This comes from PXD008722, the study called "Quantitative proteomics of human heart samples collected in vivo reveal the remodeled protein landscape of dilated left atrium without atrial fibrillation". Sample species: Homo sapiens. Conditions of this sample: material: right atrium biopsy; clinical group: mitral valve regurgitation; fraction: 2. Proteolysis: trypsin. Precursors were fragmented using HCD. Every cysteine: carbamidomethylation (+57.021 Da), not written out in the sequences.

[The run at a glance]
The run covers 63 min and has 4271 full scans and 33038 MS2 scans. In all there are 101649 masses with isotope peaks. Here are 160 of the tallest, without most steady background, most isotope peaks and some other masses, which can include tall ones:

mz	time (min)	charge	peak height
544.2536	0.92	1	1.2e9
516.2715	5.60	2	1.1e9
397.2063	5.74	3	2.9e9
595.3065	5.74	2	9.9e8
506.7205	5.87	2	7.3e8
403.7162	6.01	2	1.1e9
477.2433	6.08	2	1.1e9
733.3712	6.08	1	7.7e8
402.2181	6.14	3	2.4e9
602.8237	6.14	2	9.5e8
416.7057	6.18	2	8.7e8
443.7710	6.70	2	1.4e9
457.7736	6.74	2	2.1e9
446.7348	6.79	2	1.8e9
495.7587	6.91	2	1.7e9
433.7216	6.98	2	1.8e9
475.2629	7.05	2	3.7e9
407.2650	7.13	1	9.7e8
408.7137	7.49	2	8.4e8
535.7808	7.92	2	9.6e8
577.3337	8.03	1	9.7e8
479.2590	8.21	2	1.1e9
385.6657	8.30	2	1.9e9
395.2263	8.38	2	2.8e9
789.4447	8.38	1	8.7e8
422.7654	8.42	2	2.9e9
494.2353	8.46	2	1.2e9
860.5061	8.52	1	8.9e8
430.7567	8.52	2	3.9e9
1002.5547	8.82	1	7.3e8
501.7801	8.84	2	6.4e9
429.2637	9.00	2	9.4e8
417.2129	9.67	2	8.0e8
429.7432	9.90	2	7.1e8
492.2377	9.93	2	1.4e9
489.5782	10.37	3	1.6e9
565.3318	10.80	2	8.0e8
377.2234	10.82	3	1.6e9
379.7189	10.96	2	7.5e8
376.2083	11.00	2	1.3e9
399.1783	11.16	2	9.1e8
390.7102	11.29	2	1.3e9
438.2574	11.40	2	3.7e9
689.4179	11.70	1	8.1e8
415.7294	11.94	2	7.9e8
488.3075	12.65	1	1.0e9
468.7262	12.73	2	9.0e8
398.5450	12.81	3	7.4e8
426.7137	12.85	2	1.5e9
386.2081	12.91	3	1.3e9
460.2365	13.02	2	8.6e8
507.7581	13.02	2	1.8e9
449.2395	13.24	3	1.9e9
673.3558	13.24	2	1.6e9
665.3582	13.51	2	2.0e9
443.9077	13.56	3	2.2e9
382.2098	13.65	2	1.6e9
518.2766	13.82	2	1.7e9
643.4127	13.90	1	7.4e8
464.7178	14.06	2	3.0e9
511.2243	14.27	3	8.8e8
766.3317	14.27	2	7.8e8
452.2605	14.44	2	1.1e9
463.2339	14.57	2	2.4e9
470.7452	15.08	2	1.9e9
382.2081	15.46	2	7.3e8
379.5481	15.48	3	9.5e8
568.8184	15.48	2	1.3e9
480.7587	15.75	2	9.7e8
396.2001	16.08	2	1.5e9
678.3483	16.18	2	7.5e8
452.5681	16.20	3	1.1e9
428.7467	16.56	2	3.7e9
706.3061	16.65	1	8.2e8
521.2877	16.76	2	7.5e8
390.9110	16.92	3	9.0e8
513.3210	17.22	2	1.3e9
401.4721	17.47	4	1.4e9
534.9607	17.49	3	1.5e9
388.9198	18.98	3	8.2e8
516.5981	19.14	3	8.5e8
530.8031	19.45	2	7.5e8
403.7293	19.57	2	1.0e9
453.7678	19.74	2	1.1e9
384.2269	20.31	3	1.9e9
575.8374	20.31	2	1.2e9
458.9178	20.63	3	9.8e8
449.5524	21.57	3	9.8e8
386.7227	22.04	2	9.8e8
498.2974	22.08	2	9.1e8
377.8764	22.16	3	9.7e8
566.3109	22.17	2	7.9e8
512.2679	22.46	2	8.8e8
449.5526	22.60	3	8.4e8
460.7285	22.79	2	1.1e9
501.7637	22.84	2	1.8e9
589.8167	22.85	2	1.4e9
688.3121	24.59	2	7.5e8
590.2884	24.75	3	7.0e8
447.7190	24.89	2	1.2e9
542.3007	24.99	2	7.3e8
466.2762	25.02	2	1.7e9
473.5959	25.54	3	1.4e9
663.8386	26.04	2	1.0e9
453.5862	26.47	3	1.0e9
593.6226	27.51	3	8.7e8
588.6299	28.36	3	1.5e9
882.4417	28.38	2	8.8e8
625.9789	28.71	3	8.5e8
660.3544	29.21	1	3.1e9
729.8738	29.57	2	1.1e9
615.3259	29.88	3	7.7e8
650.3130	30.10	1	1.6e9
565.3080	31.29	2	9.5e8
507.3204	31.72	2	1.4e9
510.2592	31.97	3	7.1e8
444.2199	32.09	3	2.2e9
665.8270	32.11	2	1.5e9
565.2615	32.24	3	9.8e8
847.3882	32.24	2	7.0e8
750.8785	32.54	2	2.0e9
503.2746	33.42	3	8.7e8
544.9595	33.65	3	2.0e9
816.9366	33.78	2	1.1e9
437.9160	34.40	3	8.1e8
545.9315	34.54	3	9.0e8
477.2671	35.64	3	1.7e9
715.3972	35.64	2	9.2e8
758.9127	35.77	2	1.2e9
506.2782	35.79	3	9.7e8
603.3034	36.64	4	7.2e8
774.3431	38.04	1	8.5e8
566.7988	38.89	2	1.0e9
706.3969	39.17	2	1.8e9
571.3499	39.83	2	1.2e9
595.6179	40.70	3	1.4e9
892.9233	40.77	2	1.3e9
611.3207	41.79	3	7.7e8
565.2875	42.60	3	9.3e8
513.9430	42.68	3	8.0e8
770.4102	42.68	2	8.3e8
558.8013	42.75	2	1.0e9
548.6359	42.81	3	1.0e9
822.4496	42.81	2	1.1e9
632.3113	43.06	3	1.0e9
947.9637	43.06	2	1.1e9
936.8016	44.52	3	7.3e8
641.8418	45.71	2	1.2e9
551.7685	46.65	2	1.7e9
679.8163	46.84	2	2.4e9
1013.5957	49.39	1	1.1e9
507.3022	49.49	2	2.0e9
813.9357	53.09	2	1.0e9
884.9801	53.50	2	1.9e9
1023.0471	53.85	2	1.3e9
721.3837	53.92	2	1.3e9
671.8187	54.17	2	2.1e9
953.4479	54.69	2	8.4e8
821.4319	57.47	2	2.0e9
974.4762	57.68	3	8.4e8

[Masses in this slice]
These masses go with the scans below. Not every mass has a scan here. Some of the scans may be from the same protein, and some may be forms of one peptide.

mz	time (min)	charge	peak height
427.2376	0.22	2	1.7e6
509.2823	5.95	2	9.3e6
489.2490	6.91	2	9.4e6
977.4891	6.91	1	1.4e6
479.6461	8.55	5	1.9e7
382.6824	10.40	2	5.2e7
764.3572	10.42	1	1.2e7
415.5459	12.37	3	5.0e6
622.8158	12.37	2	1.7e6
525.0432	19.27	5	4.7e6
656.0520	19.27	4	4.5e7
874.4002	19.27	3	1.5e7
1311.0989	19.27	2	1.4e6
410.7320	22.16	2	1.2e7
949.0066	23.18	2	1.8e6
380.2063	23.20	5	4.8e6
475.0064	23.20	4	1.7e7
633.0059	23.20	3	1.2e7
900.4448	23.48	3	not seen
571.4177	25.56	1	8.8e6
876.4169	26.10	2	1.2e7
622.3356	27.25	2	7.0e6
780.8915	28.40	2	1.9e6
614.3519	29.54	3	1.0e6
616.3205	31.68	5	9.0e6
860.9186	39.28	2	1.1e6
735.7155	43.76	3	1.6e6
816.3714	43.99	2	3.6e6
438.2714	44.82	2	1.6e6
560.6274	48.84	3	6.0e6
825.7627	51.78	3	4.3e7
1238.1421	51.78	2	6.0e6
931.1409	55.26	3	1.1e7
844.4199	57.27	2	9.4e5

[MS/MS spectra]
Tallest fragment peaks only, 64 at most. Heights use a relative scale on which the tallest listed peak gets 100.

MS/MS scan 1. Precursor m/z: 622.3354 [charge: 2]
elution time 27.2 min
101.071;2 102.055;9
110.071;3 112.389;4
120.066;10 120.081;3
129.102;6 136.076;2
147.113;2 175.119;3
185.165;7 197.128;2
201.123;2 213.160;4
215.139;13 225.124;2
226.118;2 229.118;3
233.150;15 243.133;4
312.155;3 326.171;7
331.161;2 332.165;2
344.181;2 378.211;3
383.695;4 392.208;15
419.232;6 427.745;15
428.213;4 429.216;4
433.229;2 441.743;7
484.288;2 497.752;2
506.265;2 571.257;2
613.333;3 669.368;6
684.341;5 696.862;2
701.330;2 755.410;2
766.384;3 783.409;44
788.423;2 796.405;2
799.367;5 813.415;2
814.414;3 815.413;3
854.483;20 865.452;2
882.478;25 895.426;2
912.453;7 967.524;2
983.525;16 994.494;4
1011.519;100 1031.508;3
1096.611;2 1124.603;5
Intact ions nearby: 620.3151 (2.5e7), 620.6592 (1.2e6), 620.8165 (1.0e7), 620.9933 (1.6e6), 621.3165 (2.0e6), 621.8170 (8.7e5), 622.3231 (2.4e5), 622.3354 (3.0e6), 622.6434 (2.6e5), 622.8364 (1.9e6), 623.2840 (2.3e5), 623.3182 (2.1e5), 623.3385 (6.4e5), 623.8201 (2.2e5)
Best match: VLDRANNVELT (99%)
Peak labels: 1011.519 -> b9, 783.409 -> b7, 882.478 -> b8, 854.483 -> a8, 983.525 -> a9, 233.150 -> y2, 392.208 -> b7^2+, 215.139 -> y2-H2O, 120.066 -> y1, 102.055 -> y1-H2O, 185.165 -> a2, 441.743 -> b8^2+, 669.368 -> b6, 1124.603 -> b10, 383.695 -> b7-NH3^2+, 994.494 -> b9-NH3, 243.133 -> EL internal, 213.160 -> b2, 766.384 -> b7-NH3, 1031.508 -> y9, 229.118 -> LD internal, 613.333 -> precursor-H2O^2+, 484.288 -> b4, 344.181 -> y3-H2O, 1096.611 -> a10, 201.123 -> LD-CO internal, 755.410 -> a7, 865.452 -> b8-NH3, 506.265 -> b9^2+, 497.752 -> b9-NH3^2+, 225.124 -> EL-H2O internal, 433.229 -> b8-NH3^2+

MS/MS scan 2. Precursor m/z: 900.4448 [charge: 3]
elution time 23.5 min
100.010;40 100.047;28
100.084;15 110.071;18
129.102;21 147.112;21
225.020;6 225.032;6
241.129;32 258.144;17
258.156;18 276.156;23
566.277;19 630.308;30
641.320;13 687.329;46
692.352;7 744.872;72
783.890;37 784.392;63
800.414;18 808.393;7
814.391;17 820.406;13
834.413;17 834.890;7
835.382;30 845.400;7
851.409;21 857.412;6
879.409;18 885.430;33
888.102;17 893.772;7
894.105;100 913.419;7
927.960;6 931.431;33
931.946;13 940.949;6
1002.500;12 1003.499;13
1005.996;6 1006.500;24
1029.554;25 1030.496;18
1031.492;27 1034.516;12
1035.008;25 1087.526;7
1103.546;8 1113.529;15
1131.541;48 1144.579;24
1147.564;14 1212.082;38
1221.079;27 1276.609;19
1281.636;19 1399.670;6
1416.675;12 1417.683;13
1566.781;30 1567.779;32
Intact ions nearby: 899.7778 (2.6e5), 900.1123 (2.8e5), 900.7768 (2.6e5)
Best match: TRPESICSVTPSTHDKTLGPGAEEK picked at isotope +2 (99%)
Peak labels: 894.105 -> precursor-NH3^3+, 784.392 -> y15^2+ isotope, 1131.541 -> b10, 687.329 -> y7, 1212.082 -> y23-NH3^2+, 783.890 -> y15^2+, 931.431 -> b8, 1567.779 -> y15 isotope, 241.129 -> b2-NH3, 630.308 -> y6, 1566.781 -> y15, 1031.492 -> b9 isotope, 1029.554 -> y10, 1006.500 -> b18^2+ isotope, 1144.579 -> y11, 276.156 -> y2, 129.102 -> y1-H2O, 147.112 -> y1, 1281.636 -> y12, 566.277 -> b10^2+, 1030.496 -> b9, 110.071 -> imm(H), 258.156 -> b2, 800.414 -> y8, 258.144 -> y2-H2O, 834.413 -> y16^2+, 1113.529 -> b10-H2O, 1417.683 -> b13 isotope, 641.320 -> y12^2+, 1003.499 -> a9 isotope, 1002.500 -> a9, 1416.675 -> b13, 1034.516 -> b19^2+, 1103.546 -> a10, 893.772 -> precursor-H2O^3+, 834.890 -> b15^2+, 913.419 -> b8-H2O, 940.949 -> b17-NH3^2+, 1005.996 -> b18^2+

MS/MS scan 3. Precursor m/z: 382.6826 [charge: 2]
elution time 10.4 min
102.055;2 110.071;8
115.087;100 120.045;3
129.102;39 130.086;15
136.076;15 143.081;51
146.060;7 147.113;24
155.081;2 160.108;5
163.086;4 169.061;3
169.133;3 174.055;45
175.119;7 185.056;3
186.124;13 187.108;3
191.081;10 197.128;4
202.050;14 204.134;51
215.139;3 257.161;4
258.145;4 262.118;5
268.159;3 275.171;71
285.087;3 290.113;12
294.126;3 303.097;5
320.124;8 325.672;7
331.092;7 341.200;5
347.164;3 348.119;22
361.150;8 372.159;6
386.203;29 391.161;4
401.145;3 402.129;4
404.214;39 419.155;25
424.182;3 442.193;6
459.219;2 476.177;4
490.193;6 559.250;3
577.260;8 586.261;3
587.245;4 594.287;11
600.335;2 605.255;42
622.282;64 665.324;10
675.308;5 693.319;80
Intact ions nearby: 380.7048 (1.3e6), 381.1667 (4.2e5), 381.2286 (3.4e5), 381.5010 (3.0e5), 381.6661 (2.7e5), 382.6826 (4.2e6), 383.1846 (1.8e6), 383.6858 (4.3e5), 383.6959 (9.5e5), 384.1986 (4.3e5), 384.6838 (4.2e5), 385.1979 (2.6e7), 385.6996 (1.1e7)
Best match: AAW[Dioxidation]EAGK (90%)
Peak labels: 115.087 -> a2, 693.319 -> y6, 275.171 -> y3, 622.282 -> y5, 204.134 -> y2, 143.081 -> b2, 605.255 -> y5-NH3, 129.102 -> y1-H2O, 404.214 -> y4, 386.203 -> y4-H2O, 419.155 -> AW[Dioxidation]E internal, 147.113 -> y1, 348.119 -> W[Dioxidation]E internal, 130.086 -> y1-NH3, 186.124 -> y2-H2O, 290.113 -> AW[Dioxidation] internal, 320.124 -> W[Dioxidation]E-CO internal, 361.150 -> b3, 490.193 -> b4, 262.118 -> AW[Dioxidation]-CO internal, 675.308 -> y6-H2O, 258.145 -> y3-NH3, 476.177 -> W[Dioxidation]EAG internal, 257.161 -> y3-H2O, 187.108 -> y2-NH3, 401.145 -> AW[Dioxidation]E-H2O internal, 347.164 -> y6^2+, 102.055 -> imm(E)

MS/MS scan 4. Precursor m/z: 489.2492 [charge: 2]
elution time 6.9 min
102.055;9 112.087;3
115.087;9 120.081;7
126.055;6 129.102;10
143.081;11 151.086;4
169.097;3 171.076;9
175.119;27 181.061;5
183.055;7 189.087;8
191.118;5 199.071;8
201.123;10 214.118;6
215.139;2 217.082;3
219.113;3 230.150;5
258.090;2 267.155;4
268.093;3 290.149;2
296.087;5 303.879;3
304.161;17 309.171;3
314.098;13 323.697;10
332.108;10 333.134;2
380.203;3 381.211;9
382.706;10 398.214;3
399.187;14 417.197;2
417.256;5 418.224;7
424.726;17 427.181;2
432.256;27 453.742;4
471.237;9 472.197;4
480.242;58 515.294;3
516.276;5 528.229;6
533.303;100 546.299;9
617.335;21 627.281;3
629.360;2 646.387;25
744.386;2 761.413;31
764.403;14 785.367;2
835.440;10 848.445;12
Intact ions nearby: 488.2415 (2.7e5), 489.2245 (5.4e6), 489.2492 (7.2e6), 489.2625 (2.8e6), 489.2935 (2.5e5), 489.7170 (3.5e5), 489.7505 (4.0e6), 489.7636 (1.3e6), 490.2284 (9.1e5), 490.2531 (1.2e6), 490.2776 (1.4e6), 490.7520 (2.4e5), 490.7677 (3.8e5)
Best match: ESDITKER (99%)
Peak labels: 533.303 -> y4, 480.242 -> precursor-H2O^2+, 761.413 -> y6, 432.256 -> y3, 175.119 -> y1, 646.387 -> y5, 424.726 -> y7^2+, 304.161 -> y2, 314.098 -> b3-H2O, 848.445 -> y7, 332.108 -> b3, 323.697 -> y5^2+, 381.211 -> y6^2+, 102.055 -> a1, 199.071 -> b2-H2O, 189.087 -> a2, 528.229 -> b5-H2O, 516.276 -> y4-NH3, 230.150 -> TK internal, 267.155 -> y4^2+, 515.294 -> y4-H2O, 217.082 -> b2, 112.087 -> imm(R-NH3), 427.181 -> b4-H2O, 744.386 -> y6-NH3, 215.139 -> IT internal, 417.197 -> SDIT internal, 785.367 -> b7-H2O, 629.360 -> y5-NH3

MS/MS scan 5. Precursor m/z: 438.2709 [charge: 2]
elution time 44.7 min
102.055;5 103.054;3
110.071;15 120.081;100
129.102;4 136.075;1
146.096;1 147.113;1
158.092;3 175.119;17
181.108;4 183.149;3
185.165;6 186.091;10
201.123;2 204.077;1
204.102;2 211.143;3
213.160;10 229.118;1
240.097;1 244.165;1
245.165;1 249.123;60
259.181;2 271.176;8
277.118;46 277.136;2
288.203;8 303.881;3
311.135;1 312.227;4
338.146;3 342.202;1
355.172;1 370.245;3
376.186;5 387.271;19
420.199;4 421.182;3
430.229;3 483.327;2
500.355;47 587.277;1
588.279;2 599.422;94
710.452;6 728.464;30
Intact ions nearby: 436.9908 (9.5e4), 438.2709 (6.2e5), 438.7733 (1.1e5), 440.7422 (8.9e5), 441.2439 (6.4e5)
Best match: FEVLVIR (99%)
Peak labels: 120.081 -> imm(F), 599.422 -> y5, 249.123 -> a2, 500.355 -> y4, 277.118 -> b2, 728.464 -> y6, 387.271 -> y3, 175.119 -> y1, 213.160 -> VL internal, 288.203 -> y2, 271.176 -> y2-NH3, 185.165 -> VL-CO internal, 710.452 -> y6-H2O, 102.055 -> imm(E), 376.186 -> b3, 312.227 -> VLV internal, 370.245 -> y3-NH3, 158.092 -> y1-NH3, 201.123 -> EV-CO internal, 483.327 -> y4-NH3, 229.118 -> EV internal, 342.202 -> EVL internal

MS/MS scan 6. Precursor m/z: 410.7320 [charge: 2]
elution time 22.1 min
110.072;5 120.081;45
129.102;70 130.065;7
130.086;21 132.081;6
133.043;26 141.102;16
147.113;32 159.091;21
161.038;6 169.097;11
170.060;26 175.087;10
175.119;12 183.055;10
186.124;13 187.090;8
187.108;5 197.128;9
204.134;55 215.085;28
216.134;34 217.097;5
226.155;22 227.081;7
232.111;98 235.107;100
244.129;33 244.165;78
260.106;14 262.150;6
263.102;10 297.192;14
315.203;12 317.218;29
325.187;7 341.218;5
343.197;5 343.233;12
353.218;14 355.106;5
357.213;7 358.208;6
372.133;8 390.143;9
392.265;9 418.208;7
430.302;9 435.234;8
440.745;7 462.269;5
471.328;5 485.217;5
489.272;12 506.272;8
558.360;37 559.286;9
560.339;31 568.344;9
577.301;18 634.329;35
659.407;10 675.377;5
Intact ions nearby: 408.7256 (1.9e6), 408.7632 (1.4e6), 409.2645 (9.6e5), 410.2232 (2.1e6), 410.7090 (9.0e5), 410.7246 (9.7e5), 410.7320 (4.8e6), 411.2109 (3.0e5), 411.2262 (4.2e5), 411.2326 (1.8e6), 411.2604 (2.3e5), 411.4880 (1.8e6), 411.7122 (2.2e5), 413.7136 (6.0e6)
Best match: DFSKVPK (99%)
Peak labels: 235.107 -> a2, 244.165 -> y2, 129.102 -> y1-H2O, 120.081 -> imm(F), 558.360 -> y5, 147.113 -> y1, 226.155 -> y2-H2O, 130.086 -> y1-NH3, 577.301 -> b5, 353.218 -> y6^2+, 297.192 -> SKV-H2O internal, 343.233 -> y3, 315.203 -> SKV internal, 263.102 -> b2, 559.286 -> b5-H2O, 471.328 -> y4, 462.269 -> FSKV internal

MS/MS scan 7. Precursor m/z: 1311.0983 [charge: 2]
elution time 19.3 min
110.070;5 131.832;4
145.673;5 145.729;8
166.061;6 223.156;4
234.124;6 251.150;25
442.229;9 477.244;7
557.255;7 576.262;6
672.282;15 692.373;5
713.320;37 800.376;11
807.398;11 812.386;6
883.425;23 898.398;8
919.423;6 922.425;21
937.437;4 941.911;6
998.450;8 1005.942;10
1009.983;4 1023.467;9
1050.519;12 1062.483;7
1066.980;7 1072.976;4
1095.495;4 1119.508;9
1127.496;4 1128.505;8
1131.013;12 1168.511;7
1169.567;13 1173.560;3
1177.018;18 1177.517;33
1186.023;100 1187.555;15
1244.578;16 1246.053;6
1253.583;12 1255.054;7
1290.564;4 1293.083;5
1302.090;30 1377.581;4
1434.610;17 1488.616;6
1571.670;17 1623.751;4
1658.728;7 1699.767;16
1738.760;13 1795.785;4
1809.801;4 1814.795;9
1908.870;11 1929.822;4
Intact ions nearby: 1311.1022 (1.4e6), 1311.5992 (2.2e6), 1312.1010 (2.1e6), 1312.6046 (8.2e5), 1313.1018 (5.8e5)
Best match: LHPESKDDKHGSYEDAVHSGALND (99%)
Peak labels: 1186.023 -> y22^2+, 713.320 -> y7, 1177.517 -> y22-NH3^2+, 1302.090 -> precursor-H2O^2+, 251.150 -> b2, 883.425 -> y9, 922.425 -> b8, 1177.018 -> y22-H2O^2+, 1571.670 -> y15, 1434.610 -> y14, 1699.767 -> y16, 672.282 -> PESKDD internal, 1187.555 -> b22^2+, 1738.760 -> b15, 1169.567 -> b10-H2O, 1050.519 -> b9, 1131.013 -> b21^2+, 807.398 -> b7, 1908.870 -> b17, 1814.795 -> y17, 1023.467 -> b18^2+, 442.229 -> PESK internal, 998.450 -> y10, 557.255 -> PESKD internal, 477.244 -> b4, 1066.980 -> b19^2+, 576.262 -> y6, 812.386 -> y8, 692.373 -> b6, 110.070 -> imm(H), 1072.976 -> y20^2+, 1377.581 -> y13, 1290.564 -> y12, 1127.496 -> y11, 1623.751 -> b14, 1929.822 -> y18, 1809.801 -> b16, 1095.495 -> b20^2+, 223.156 -> a2

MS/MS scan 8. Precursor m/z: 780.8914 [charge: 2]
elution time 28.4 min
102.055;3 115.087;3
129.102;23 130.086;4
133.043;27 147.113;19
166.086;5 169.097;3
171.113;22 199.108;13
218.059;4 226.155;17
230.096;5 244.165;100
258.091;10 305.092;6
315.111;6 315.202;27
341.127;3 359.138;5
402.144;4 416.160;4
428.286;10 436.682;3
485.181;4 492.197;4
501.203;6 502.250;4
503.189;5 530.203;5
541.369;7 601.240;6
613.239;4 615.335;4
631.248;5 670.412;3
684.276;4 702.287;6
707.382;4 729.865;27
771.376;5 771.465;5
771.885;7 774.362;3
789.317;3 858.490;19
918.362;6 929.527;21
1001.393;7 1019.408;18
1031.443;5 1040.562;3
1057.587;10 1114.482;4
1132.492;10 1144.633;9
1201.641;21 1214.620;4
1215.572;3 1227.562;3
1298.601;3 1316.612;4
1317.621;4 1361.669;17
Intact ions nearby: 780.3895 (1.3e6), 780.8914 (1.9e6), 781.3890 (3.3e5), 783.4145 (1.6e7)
Best match: TPCGSQASTEILAPK picked at isotope +1 (99%)
Peak labels: 244.165 -> y2, 315.202 -> y3, 133.043 -> imm(C(cam)), 729.865 -> y14^2+, 129.102 -> y1-H2O, 171.113 -> a2, 929.527 -> y9, 1201.641 -> y12, 147.113 -> y1, 858.490 -> y8, 1019.408 -> b10, 226.155 -> y2-H2O, 1361.669 -> y13, 199.108 -> b2, 1132.492 -> b11, 428.286 -> y4, 1057.587 -> y10, 258.091 -> PC internal, 541.369 -> y5, 1001.393 -> b10-H2O, 305.092 -> CGS internal, 315.111 -> PCG internal, 601.240 -> PCGSQA internal, 702.287 -> b7, 631.248 -> b6, 530.203 -> PCGSQ internal, 503.189 -> b5, 230.096 -> PC-CO internal, 359.138 -> b3, 771.465 -> y7, 402.144 -> PCGS internal, 416.160 -> b4, 613.239 -> b6-H2O, 1114.482 -> b11-H2O, 130.086 -> y1-NH3, 218.059 -> CG internal, 485.181 -> b5-H2O, 1317.621 -> b13 isotope, 684.276 -> b7-H2O, 1316.612 -> b13, 1298.601 -> b13-H2O, 169.097 -> AP internal, 341.127 -> b3-H2O, 102.055 -> imm(E), 789.317 -> b8, 1040.562 -> y10-NH3, 670.412 -> y6, 1227.562 -> b12-H2O

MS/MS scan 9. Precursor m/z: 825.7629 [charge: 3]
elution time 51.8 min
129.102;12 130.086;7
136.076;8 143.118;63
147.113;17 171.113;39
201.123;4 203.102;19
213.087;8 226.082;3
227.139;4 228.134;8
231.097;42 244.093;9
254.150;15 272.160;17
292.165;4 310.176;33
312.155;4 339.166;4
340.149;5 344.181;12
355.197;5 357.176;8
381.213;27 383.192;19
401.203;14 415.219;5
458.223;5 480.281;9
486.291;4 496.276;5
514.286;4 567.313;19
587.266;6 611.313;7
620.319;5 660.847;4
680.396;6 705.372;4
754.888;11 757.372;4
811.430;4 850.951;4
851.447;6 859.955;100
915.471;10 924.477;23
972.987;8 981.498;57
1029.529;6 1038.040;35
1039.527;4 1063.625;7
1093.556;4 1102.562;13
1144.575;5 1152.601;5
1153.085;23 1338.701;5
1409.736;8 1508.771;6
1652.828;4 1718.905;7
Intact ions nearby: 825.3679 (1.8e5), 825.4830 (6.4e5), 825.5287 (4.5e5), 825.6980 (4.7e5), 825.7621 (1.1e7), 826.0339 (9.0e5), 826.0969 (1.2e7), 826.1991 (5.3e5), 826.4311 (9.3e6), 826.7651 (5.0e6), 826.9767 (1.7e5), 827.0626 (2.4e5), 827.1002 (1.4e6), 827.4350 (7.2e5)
Best match: AVTELNEPLSNEDRNLLSVAYK (99%)
Peak labels: 859.955 -> y15^2+, 143.118 -> a2, 981.498 -> y17^2+, 231.097 -> TE internal, 171.113 -> b2, 1038.040 -> y18^2+, 310.176 -> y2, 381.213 -> y3, 1153.085 -> y20^2+, 924.477 -> y16^2+, 203.102 -> TE-CO internal, 383.192 -> b4-H2O, 567.313 -> y5, 147.113 -> y1, 272.160 -> b3, 254.150 -> b3-H2O, 401.203 -> b4, 1102.562 -> y19^2+, 344.181 -> TEL internal, 129.102 -> y1-H2O, 754.888 -> y13^2+, 915.471 -> y16-H2O^2+, 480.281 -> y4, 244.093 -> NE internal, 136.076 -> imm(Y), 228.134 -> LN internal, 357.176 -> ELN internal, 972.987 -> y17-NH3^2+, 213.087 -> TE-H2O internal, 1718.905 -> y15, 1063.625 -> y9, 130.086 -> y1-NH3, 1508.771 -> y13, 680.396 -> y6, 851.447 -> y15-NH3^2+, 1029.529 -> y18-NH3^2+, 1144.575 -> y20-NH3^2+, 496.276 -> b5-H2O, 458.223 -> TELN internal, 811.430 -> y14^2+, 292.165 -> y2-H2O, 1093.556 -> y19-H2O^2+, 850.951 -> y15-H2O^2+, 486.291 -> a5, 514.286 -> b5, 1039.527 -> b19-NH3^2+, 757.372 -> b7, 201.123 -> VT internal, 339.166 -> ELN-H2O internal, 226.082 -> NE-H2O internal

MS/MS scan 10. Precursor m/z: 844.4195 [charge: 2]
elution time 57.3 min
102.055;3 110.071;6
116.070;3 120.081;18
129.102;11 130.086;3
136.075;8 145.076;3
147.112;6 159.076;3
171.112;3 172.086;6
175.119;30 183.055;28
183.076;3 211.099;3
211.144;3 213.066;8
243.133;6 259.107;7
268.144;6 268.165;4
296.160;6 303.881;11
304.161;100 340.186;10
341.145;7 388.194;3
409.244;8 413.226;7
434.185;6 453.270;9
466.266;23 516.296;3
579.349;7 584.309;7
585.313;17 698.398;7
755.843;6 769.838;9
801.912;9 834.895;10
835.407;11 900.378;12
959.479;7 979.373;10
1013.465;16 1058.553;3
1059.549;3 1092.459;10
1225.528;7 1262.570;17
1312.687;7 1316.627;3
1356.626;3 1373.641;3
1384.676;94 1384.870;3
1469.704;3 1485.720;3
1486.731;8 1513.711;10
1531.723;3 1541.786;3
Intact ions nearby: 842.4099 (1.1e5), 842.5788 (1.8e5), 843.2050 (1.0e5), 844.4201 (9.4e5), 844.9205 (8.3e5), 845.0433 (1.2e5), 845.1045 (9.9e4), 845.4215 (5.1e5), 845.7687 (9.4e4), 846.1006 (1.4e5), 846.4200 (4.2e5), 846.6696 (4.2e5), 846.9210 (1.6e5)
Best match: no reliable match

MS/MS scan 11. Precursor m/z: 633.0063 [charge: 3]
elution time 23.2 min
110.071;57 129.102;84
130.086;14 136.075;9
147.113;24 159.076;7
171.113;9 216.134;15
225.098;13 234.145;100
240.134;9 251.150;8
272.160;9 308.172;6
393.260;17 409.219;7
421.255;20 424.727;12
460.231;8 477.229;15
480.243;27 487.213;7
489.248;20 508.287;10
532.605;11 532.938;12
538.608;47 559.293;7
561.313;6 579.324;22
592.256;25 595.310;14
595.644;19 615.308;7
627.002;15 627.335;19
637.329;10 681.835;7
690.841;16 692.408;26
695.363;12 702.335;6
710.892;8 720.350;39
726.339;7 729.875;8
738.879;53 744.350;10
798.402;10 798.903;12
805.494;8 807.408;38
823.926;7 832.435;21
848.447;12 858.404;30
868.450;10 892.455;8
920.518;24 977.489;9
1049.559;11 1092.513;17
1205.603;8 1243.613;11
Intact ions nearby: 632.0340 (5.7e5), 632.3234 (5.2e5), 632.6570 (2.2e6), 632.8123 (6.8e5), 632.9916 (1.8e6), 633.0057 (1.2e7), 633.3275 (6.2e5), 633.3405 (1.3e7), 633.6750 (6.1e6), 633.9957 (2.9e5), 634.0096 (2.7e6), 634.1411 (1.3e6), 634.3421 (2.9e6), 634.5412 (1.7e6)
Best match: LGIHSALLDEKKDQDSK (99%)
Peak labels: 234.145 -> y2, 129.102 -> y1-H2O, 110.071 -> imm(H), 738.879 -> y13^2+, 538.608 -> y14^3+, 720.350 -> y6, 807.408 -> y14^2+, 480.243 -> y8-H2O^2+, 692.408 -> b7, 592.256 -> y5, 920.518 -> b9, 147.113 -> y1, 579.324 -> b6, 832.435 -> b15^2+, 489.248 -> y8^2+, 421.255 -> b4, 627.335 -> precursor-NH3^3+, 595.644 -> y16^3+ isotope, 393.260 -> a4, 1092.513 -> y9, 477.229 -> y4, 627.002 -> precursor-H2O^3+, 216.134 -> y2-H2O, 595.310 -> y16^3+, 130.086 -> y1-NH3, 225.098 -> HS internal, 695.363 -> y12^2+, 424.727 -> y7^2+, 848.447 -> y7, 798.903 -> y14-NH3^2+, 1049.559 -> b10, 508.287 -> b5, 798.402 -> y14-H2O^2+, 171.113 -> b2, 272.160 -> SAL internal, 977.489 -> y8, 729.875 -> y13-H2O^2+, 1205.603 -> y10, 805.494 -> b8, 892.455 -> y16^2+, 251.150 -> IH internal, 710.892 -> b13^2+, 487.213 -> KDQD internal, 409.219 -> IHSA internal, 159.076 -> SA internal, 823.926 -> b15-NH3^2+, 702.335 -> y6-H2O, 561.313 -> b6-H2O, 308.172 -> GIH internal

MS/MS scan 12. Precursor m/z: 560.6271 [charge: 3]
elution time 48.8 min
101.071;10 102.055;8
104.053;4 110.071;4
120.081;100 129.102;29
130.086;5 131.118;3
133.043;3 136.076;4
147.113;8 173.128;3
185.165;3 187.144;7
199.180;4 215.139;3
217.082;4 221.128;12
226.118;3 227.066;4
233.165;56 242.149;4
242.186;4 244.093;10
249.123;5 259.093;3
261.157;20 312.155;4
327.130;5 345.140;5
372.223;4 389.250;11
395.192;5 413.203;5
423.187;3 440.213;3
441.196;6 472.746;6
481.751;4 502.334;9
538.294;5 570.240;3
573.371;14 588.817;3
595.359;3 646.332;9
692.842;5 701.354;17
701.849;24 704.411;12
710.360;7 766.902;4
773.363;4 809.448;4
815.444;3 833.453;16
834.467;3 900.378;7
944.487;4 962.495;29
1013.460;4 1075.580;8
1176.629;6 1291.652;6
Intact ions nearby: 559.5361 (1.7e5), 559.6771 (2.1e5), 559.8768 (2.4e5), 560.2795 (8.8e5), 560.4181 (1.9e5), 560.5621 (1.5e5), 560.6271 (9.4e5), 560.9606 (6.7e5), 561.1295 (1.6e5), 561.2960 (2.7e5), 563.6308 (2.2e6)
Best match: FLQDTIEEMALKNK (99%)
Peak labels: 120.081 -> imm(F), 233.165 -> a2, 962.495 -> y8, 129.102 -> y1-H2O, 701.849 -> b12-NH3^2+, 261.157 -> b2, 701.354 -> b6-NH3, 833.453 -> y7, 573.371 -> y5, 704.411 -> y6, 389.250 -> y3, 101.071 -> imm(Q), 244.093 -> QD internal, 502.334 -> y4, 646.332 -> y11^2+, 102.055 -> imm(E), 147.113 -> y1, 1075.580 -> y9, 710.360 -> b12^2+, 187.144 -> TI-CO internal, 1176.629 -> y10, 1291.652 -> y11, 472.746 -> y8-H2O^2+, 345.140 -> QDT internal, 327.130 -> QDT-H2O internal, 130.086 -> y1-NH3, 538.294 -> y9^2+, 104.053 -> imm(M), 242.149 -> LQ internal, 481.751 -> y8^2+, 944.487 -> y8-H2O, 372.223 -> y3-NH3, 766.902 -> y13^2+, 242.186 -> LK internal, 217.082 -> DT internal, 588.817 -> y10^2+, 215.139 -> TI internal, 259.093 -> EE internal, 815.444 -> y7-H2O

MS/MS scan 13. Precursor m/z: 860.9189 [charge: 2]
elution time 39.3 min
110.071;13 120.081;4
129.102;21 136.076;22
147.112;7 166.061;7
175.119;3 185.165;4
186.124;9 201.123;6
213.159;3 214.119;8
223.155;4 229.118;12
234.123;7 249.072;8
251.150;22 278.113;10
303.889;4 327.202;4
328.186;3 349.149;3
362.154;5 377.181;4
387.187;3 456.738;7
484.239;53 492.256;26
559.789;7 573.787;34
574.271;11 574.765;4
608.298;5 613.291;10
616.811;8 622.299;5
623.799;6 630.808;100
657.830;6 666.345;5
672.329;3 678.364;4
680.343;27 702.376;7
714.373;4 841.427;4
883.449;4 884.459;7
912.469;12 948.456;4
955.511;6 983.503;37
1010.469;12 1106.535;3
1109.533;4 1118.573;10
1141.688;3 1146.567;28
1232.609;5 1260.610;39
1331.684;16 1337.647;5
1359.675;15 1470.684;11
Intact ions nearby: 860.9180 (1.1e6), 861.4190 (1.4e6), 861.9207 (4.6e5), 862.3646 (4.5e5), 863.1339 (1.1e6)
Best match: LHGVRDYAAYNVLDD (99%)
Peak labels: 630.808 -> b11^2+, 1260.610 -> b11, 983.503 -> b9, 573.787 -> b10^2+, 1146.567 -> b10, 680.343 -> b12^2+, 492.256 -> b9^2+, 136.076 -> imm(Y), 251.150 -> b2, 1331.684 -> a12, 1359.675 -> b12, 110.071 -> imm(H), 912.469 -> b8, 229.118 -> LD internal, 1470.684 -> y13, 278.113 -> YN internal, 1118.573 -> a10, 186.124 -> NV-CO internal, 249.072 -> y2, 214.119 -> NV internal, 456.738 -> b8^2+, 955.511 -> a9, 201.123 -> LD-CO internal, 1232.609 -> a11, 622.299 -> b11-NH3^2+, 362.154 -> y3, 841.427 -> b7, 678.364 -> b6, 377.181 -> YNV internal, 223.155 -> a2, 185.165 -> VL-CO internal, 327.202 -> NVL internal, 328.186 -> VLD internal, 213.159 -> VL internal, 349.149 -> AYN internal

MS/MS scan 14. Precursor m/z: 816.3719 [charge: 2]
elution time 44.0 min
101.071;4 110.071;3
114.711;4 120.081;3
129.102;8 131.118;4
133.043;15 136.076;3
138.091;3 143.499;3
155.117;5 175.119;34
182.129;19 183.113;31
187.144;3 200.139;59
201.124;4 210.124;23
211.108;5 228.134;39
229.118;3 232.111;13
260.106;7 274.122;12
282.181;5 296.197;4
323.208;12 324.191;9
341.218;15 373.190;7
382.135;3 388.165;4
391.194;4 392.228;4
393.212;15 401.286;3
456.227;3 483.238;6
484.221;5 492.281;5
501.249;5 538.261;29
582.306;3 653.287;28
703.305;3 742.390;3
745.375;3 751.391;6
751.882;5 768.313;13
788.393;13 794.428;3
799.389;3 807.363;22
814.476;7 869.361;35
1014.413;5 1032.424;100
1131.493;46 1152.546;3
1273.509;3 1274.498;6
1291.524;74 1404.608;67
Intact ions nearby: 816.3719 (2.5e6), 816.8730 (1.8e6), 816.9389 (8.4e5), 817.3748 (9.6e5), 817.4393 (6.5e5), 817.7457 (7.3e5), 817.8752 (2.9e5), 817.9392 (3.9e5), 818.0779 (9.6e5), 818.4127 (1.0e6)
Best match: QVICVYTDDFTDR (99%)
Peak labels: 1032.424 -> y8, 1291.524 -> y10, 1404.608 -> y11, 200.139 -> a2, 1131.493 -> y9, 228.134 -> b2, 869.361 -> y7, 175.119 -> y1, 538.261 -> y4, 653.287 -> y5, 210.124 -> b2-H2O, 807.363 -> precursor-H2O^2+, 133.043 -> imm(C(cam)), 341.218 -> b3, 768.313 -> y6, 232.111 -> CV-CO internal, 274.122 -> IC internal, 323.208 -> b3-H2O, 324.191 -> b3-NH3, 260.106 -> CV internal, 373.190 -> VIC internal, 1274.498 -> y10-NH3, 483.238 -> b4-H2O, 211.108 -> b2-NH3, 501.249 -> b4, 484.221 -> b4-NH3, 1014.413 -> y8-H2O, 101.071 -> a1, 391.194 -> y3, 136.076 -> imm(Y), 120.081 -> imm(F), 582.306 -> b5-H2O, 745.375 -> b6-H2O, 1273.509 -> y10-H2O

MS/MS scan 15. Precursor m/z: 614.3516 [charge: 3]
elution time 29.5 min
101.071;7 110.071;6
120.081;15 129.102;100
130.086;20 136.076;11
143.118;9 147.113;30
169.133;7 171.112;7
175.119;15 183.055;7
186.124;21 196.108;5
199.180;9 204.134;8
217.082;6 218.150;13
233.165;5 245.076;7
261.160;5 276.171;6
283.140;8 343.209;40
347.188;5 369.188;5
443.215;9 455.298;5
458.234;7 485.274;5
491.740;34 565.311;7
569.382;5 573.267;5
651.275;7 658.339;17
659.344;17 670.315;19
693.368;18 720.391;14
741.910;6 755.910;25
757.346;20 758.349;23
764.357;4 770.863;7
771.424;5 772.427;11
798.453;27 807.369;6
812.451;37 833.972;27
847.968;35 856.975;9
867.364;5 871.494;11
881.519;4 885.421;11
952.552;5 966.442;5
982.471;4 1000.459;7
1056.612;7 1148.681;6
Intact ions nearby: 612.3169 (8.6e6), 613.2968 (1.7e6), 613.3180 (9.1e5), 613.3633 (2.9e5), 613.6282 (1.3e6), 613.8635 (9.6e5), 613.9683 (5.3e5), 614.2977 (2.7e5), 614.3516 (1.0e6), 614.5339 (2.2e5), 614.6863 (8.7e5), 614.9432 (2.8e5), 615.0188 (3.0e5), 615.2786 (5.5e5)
Best match: [Gln->pyro-Glu]-QTRPVQPVAPRPEALAK (99%)
Peak labels: 129.102 -> y1-H2O, 812.451 -> b15^2+, 847.968 -> b16^2+, 147.113 -> y1, 755.910 -> b14^2+, 130.086 -> y1-NH3, 693.368 -> b6, 720.391 -> b13^2+, 218.150 -> y2, 101.071 -> imm(Q), 565.311 -> b5, 1148.681 -> y11, 952.552 -> y9, 369.188 -> b3, 347.188 -> b6^2+, 881.519 -> y8

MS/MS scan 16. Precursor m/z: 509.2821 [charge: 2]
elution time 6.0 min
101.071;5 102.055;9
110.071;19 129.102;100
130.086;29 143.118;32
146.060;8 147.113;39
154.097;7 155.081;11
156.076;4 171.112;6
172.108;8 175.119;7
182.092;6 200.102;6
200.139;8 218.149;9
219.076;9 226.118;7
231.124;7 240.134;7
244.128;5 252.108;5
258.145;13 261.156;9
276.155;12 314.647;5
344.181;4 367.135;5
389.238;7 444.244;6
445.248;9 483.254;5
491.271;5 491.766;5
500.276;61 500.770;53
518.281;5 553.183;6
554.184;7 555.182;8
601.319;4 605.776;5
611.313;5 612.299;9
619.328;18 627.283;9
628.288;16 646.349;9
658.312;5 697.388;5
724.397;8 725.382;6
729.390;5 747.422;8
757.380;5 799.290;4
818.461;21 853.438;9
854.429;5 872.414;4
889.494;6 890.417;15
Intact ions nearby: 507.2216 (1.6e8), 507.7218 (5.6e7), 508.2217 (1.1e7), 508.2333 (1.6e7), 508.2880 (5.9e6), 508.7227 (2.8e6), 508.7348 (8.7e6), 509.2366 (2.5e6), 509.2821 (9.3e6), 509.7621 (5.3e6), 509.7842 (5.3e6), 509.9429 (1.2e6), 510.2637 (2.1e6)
Best match: QAAKTEIEK (99%)
Peak labels: 129.102 -> y1-H2O, 500.276 -> b5, 500.770 -> precursor-NH3^2+, 147.113 -> y1, 130.086 -> y1-NH3, 818.461 -> y7, 619.328 -> y5, 258.145 -> y2-H2O, 276.155 -> y2, 445.248 -> y8^2+, 853.438 -> b8-H2O, 612.299 -> b6-NH3, 102.055 -> imm(E), 172.108 -> a2, 747.422 -> y6, 200.139 -> AK internal, 724.397 -> b7-H2O, 389.238 -> y3, 200.102 -> b2, 182.092 -> b2-H2O, 889.494 -> y8, 725.382 -> b7-NH3, 854.429 -> b8-NH3, 611.313 -> b6-H2O, 518.281 -> y4, 101.071 -> a1, 483.254 -> b5-NH3, 601.319 -> y5-H2O, 344.181 -> TEI internal

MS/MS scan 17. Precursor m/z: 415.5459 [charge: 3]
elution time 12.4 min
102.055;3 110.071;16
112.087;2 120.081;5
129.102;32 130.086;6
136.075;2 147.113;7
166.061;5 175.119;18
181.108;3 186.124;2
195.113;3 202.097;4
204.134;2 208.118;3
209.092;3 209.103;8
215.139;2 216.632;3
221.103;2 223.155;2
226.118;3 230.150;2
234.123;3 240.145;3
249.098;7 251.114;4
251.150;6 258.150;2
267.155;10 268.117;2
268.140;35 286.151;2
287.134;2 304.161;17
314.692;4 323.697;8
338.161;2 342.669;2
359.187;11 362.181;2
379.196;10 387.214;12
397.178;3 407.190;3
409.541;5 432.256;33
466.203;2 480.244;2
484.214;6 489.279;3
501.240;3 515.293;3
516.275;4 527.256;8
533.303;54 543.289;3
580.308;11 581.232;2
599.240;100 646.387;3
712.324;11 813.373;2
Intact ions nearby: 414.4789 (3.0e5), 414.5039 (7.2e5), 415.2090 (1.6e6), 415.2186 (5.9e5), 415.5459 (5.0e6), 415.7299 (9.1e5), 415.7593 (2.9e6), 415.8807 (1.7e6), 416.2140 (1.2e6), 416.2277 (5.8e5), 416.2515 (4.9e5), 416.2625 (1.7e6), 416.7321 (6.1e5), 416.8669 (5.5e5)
Compared with scan 4, the neutral mass is about 267.13 Da heavier. Shared peaks include that scan's y1, y2, y3, y4, y4^2+, y5 and y5^2+. Shifted by that mass: scan 4's b2 to 484.214 (b4 here), b3 to 599.240 (b5 here).
Best match: [Gln->pyro-Glu]-QRESDITKER (99%)
Peak labels: 599.240 -> b5, 533.303 -> y4, 268.140 -> b2, 432.256 -> y3, 175.119 -> y1, 304.161 -> y2, 712.324 -> b6, 267.155 -> y4^2+, 323.697 -> y5^2+, 484.214 -> b4, 409.541 -> precursor-H2O^3+, 251.114 -> b2-NH3, 314.692 -> y5-H2O^2+, 516.275 -> y4-NH3, 515.293 -> y4-H2O, 407.190 -> b7^2+, 646.387 -> y5, 208.118 -> y3-NH3^2+, 102.055 -> imm(E), 397.178 -> b3, 240.145 -> a2, 216.632 -> y3^2+, 258.150 -> y4-H2O^2+, 466.203 -> b4-H2O, 112.087 -> imm(R-NH3), 813.373 -> b7, 230.150 -> TK internal, 480.244 -> y8-H2O^2+, 287.134 -> y2-NH3, 581.232 -> b5-H2O, 286.151 -> y2-H2O, 215.139 -> IT internal

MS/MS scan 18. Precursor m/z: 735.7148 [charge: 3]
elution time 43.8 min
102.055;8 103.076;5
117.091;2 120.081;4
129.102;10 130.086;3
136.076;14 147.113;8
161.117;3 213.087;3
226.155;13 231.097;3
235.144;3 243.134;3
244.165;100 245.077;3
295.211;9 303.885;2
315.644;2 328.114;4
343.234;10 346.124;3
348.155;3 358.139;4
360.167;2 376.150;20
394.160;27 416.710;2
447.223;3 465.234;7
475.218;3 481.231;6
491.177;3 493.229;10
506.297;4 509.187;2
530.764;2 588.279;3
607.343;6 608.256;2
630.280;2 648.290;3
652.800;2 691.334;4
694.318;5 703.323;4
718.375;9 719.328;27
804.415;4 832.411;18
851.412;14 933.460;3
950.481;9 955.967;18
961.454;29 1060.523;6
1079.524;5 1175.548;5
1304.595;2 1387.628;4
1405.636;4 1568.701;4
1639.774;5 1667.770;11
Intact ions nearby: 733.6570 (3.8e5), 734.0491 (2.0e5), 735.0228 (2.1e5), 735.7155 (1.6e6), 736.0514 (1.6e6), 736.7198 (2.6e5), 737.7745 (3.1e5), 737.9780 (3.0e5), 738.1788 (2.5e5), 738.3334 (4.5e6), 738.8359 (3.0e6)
Best match: unidentified

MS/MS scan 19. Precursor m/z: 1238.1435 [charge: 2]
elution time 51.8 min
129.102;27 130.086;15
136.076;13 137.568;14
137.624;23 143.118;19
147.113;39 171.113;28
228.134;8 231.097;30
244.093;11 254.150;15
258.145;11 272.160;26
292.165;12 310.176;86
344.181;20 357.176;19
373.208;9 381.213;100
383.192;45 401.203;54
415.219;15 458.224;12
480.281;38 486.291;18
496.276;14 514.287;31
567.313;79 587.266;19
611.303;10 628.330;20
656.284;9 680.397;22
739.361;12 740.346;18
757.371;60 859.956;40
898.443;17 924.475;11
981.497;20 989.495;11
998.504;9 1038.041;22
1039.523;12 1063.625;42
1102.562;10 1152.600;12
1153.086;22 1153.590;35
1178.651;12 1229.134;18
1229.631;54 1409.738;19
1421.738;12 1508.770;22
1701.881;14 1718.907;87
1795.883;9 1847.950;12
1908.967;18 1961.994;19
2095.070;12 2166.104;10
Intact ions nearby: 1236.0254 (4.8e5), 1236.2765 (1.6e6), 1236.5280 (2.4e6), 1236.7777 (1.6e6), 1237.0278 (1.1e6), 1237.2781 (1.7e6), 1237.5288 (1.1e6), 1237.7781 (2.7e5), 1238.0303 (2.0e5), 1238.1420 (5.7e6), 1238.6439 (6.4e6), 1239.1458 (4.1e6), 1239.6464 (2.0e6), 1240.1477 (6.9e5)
Same neutral mass as scan 9, in a different charge state and at about the same time. Shared peaks include scan 9's y13, y15, y15^2+, y16^2+, y17^2+, y18^2+, y19^2+ and y20^2+.
Best match: AVTELNEPLSNEDRNLLSVAYK (99%)
Peak labels: 381.213 -> y3, 1718.907 -> y15, 310.176 -> y2, 567.313 -> y5, 757.371 -> b7, 401.203 -> b4, 1229.631 -> precursor-NH3^2+, 383.192 -> b4-H2O, 1063.625 -> y9, 859.956 -> y15^2+, 147.113 -> y1, 480.281 -> y4, 1153.590 -> y20^2+ isotope, 514.287 -> b5, 231.097 -> TE internal, 171.113 -> b2, 129.102 -> y1-H2O, 272.160 -> b3, 1038.041 -> y18^2+, 1508.770 -> y13, 680.397 -> y6, 1153.086 -> y20^2+, 344.181 -> TEL internal, 628.330 -> b6, 981.497 -> y17^2+, 1961.994 -> y17, 357.176 -> ELN internal, 143.118 -> a2, 486.291 -> a5, 1908.967 -> b17, 740.346 -> b7-NH3, 1229.134 -> precursor-H2O^2+, 898.443 -> b16^2+, 254.150 -> b3-H2O, 130.086 -> y1-NH3, 496.276 -> b5-H2O, 1701.881 -> y15-NH3, 136.076 -> imm(Y), 458.224 -> TELN internal, 2095.070 -> b19, 1847.950 -> y16, 739.361 -> b7-H2O, 292.165 -> y2-H2O, 1178.651 -> y10, 1039.523 -> b19-NH3^2+, 1421.738 -> y12, 258.145 -> SVA internal, 924.475 -> y16^2+, 989.495 -> b18-H2O^2+, 244.093 -> NE internal, 611.303 -> b6-NH3, 1102.562 -> y19^2+, 2166.104 -> b20, 656.284 -> PLSNED internal, 373.208 -> a4, 1795.883 -> b16, 998.504 -> b18^2+, 228.134 -> LN internal

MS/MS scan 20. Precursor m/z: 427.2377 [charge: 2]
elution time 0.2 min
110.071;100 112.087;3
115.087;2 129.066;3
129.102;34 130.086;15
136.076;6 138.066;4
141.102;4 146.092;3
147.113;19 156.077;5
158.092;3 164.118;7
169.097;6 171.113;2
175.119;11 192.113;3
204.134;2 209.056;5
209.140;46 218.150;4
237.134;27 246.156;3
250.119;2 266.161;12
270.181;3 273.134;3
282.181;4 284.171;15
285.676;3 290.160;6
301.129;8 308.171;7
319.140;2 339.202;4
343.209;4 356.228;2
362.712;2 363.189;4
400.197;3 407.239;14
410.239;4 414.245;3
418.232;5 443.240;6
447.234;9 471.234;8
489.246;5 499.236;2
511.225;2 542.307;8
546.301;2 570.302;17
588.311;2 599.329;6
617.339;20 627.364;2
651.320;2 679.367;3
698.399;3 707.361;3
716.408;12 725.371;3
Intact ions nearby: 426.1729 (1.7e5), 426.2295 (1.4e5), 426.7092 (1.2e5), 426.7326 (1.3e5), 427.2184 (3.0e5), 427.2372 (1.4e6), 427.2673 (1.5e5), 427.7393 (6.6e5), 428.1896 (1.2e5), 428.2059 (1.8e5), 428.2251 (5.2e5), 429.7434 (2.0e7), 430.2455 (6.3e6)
Best match: HVAVYHK (99%)
Peak labels: 110.071 -> imm(H), 209.140 -> a2, 129.102 -> y1-H2O, 237.134 -> b2, 617.339 -> y5, 147.113 -> y1, 570.302 -> b5, 284.171 -> y2, 130.086 -> y1-NH3, 407.239 -> b4, 716.408 -> y6, 266.161 -> y2-H2O, 447.234 -> y3, 542.307 -> a5, 471.234 -> AVYH internal, 301.129 -> YH internal, 308.171 -> b3, 290.160 -> b3-H2O, 136.076 -> imm(Y), 418.232 -> precursor-H2O^2+, 273.134 -> YH-CO internal, 270.181 -> VAV internal, 400.197 -> VYH internal, 707.361 -> b6, 679.367 -> a6, 546.301 -> y4, 171.113 -> VA internal

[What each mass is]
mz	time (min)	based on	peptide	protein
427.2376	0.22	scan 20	HVAVYHK	CPT1B
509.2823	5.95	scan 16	QAAKTEIEK	PSMA3
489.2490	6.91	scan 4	ESDITKER	TCP1
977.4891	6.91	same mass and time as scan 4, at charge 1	ESDITKER	TCP1
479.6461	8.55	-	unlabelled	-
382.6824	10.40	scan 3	AAW[Dioxidation]EAGK	ACAT1
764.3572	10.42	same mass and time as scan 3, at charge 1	AAW[Dioxidation]EAGK	ACAT1
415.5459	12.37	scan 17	[Gln->pyro-Glu]-QRESDITKER	TCP1
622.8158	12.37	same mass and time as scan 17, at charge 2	[Gln->pyro-Glu]-QRESDITKER	TCP1
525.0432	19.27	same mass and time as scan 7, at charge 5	LHPESKDDKHGSYEDAVHSGALND	TCP1
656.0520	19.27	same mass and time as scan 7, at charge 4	LHPESKDDKHGSYEDAVHSGALND	TCP1
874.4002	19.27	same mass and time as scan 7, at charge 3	LHPESKDDKHGSYEDAVHSGALND	TCP1
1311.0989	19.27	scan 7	LHPESKDDKHGSYEDAVHSGALND	TCP1
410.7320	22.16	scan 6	DFSKVPK	ACAT1
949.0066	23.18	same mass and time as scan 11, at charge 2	LGIHSALLDEKKDQDSK	GLRX5
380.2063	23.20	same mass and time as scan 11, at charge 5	LGIHSALLDEKKDQDSK	GLRX5
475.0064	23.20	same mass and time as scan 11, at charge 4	LGIHSALLDEKKDQDSK	GLRX5
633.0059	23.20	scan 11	LGIHSALLDEKKDQDSK	GLRX5
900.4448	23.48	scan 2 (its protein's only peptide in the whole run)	TRPESICSVTPSTHDKTLGPGAEEK picked at isotope +2	PLEKHA5 (rests on one peptide)
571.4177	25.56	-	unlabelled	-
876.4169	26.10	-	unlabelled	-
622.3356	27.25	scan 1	VLDRANNVELT	C11orf68
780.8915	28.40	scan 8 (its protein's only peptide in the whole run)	TPCGSQASTEILAPK picked at isotope +1	MYO18B (rests on one peptide)
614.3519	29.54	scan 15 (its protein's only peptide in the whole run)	[Gln->pyro-Glu]-QTRPVQPVAPRPEALAK	MCF2L (rests on one peptide)
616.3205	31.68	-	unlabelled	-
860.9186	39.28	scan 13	LHGVRDYAAYNVLDD	GLRX5
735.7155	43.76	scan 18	unlabelled	-
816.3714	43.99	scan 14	QVICVYTDDFTDR	C11orf68
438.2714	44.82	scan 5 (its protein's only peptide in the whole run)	FEVLVIR	MYO18B (rests on one peptide)
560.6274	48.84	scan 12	FLQDTIEEMALKNK	LETM1
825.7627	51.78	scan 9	AVTELNEPLSNEDRNLLSVAYK	YWHAH
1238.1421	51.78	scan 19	AVTELNEPLSNEDRNLLSVAYK	YWHAH
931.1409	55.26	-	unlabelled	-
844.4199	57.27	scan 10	unlabelled	-

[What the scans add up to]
- Scans 1 and 14: 2 peptides of UPF0696 protein C11orf68 (C11orf68, Q9H3H3). These scans cover residues 211-223 and 282-292 of its 292 residues.
- Scans 3 and 6: 2 peptides of Acetyl-CoA acetyltransferase, mitochondrial (ACAT1, P24752). These scans cover residues 224-230 and 260-266 of its 427 residues.
- Scans 4, 7 and 17: 3 peptides of T-complex protein 1 subunit alpha (TCP1, P17987). These scans cover residues 265-274 and 533-556 of its 556 residues.
- Scans 5 and 8: 2 peptides of Unconventional myosin-XVIIIb (MYO18B, Q8IUG5). These scans cover residues 198-212 and 1989-1995 of its 2567 residues.
- Scans 11 and 13: 2 peptides of Glutaredoxin-related protein 5, mitochondrial (GLRX5, Q86SX6). These scans cover residues 79-93 and 141-157 of its 157 residues.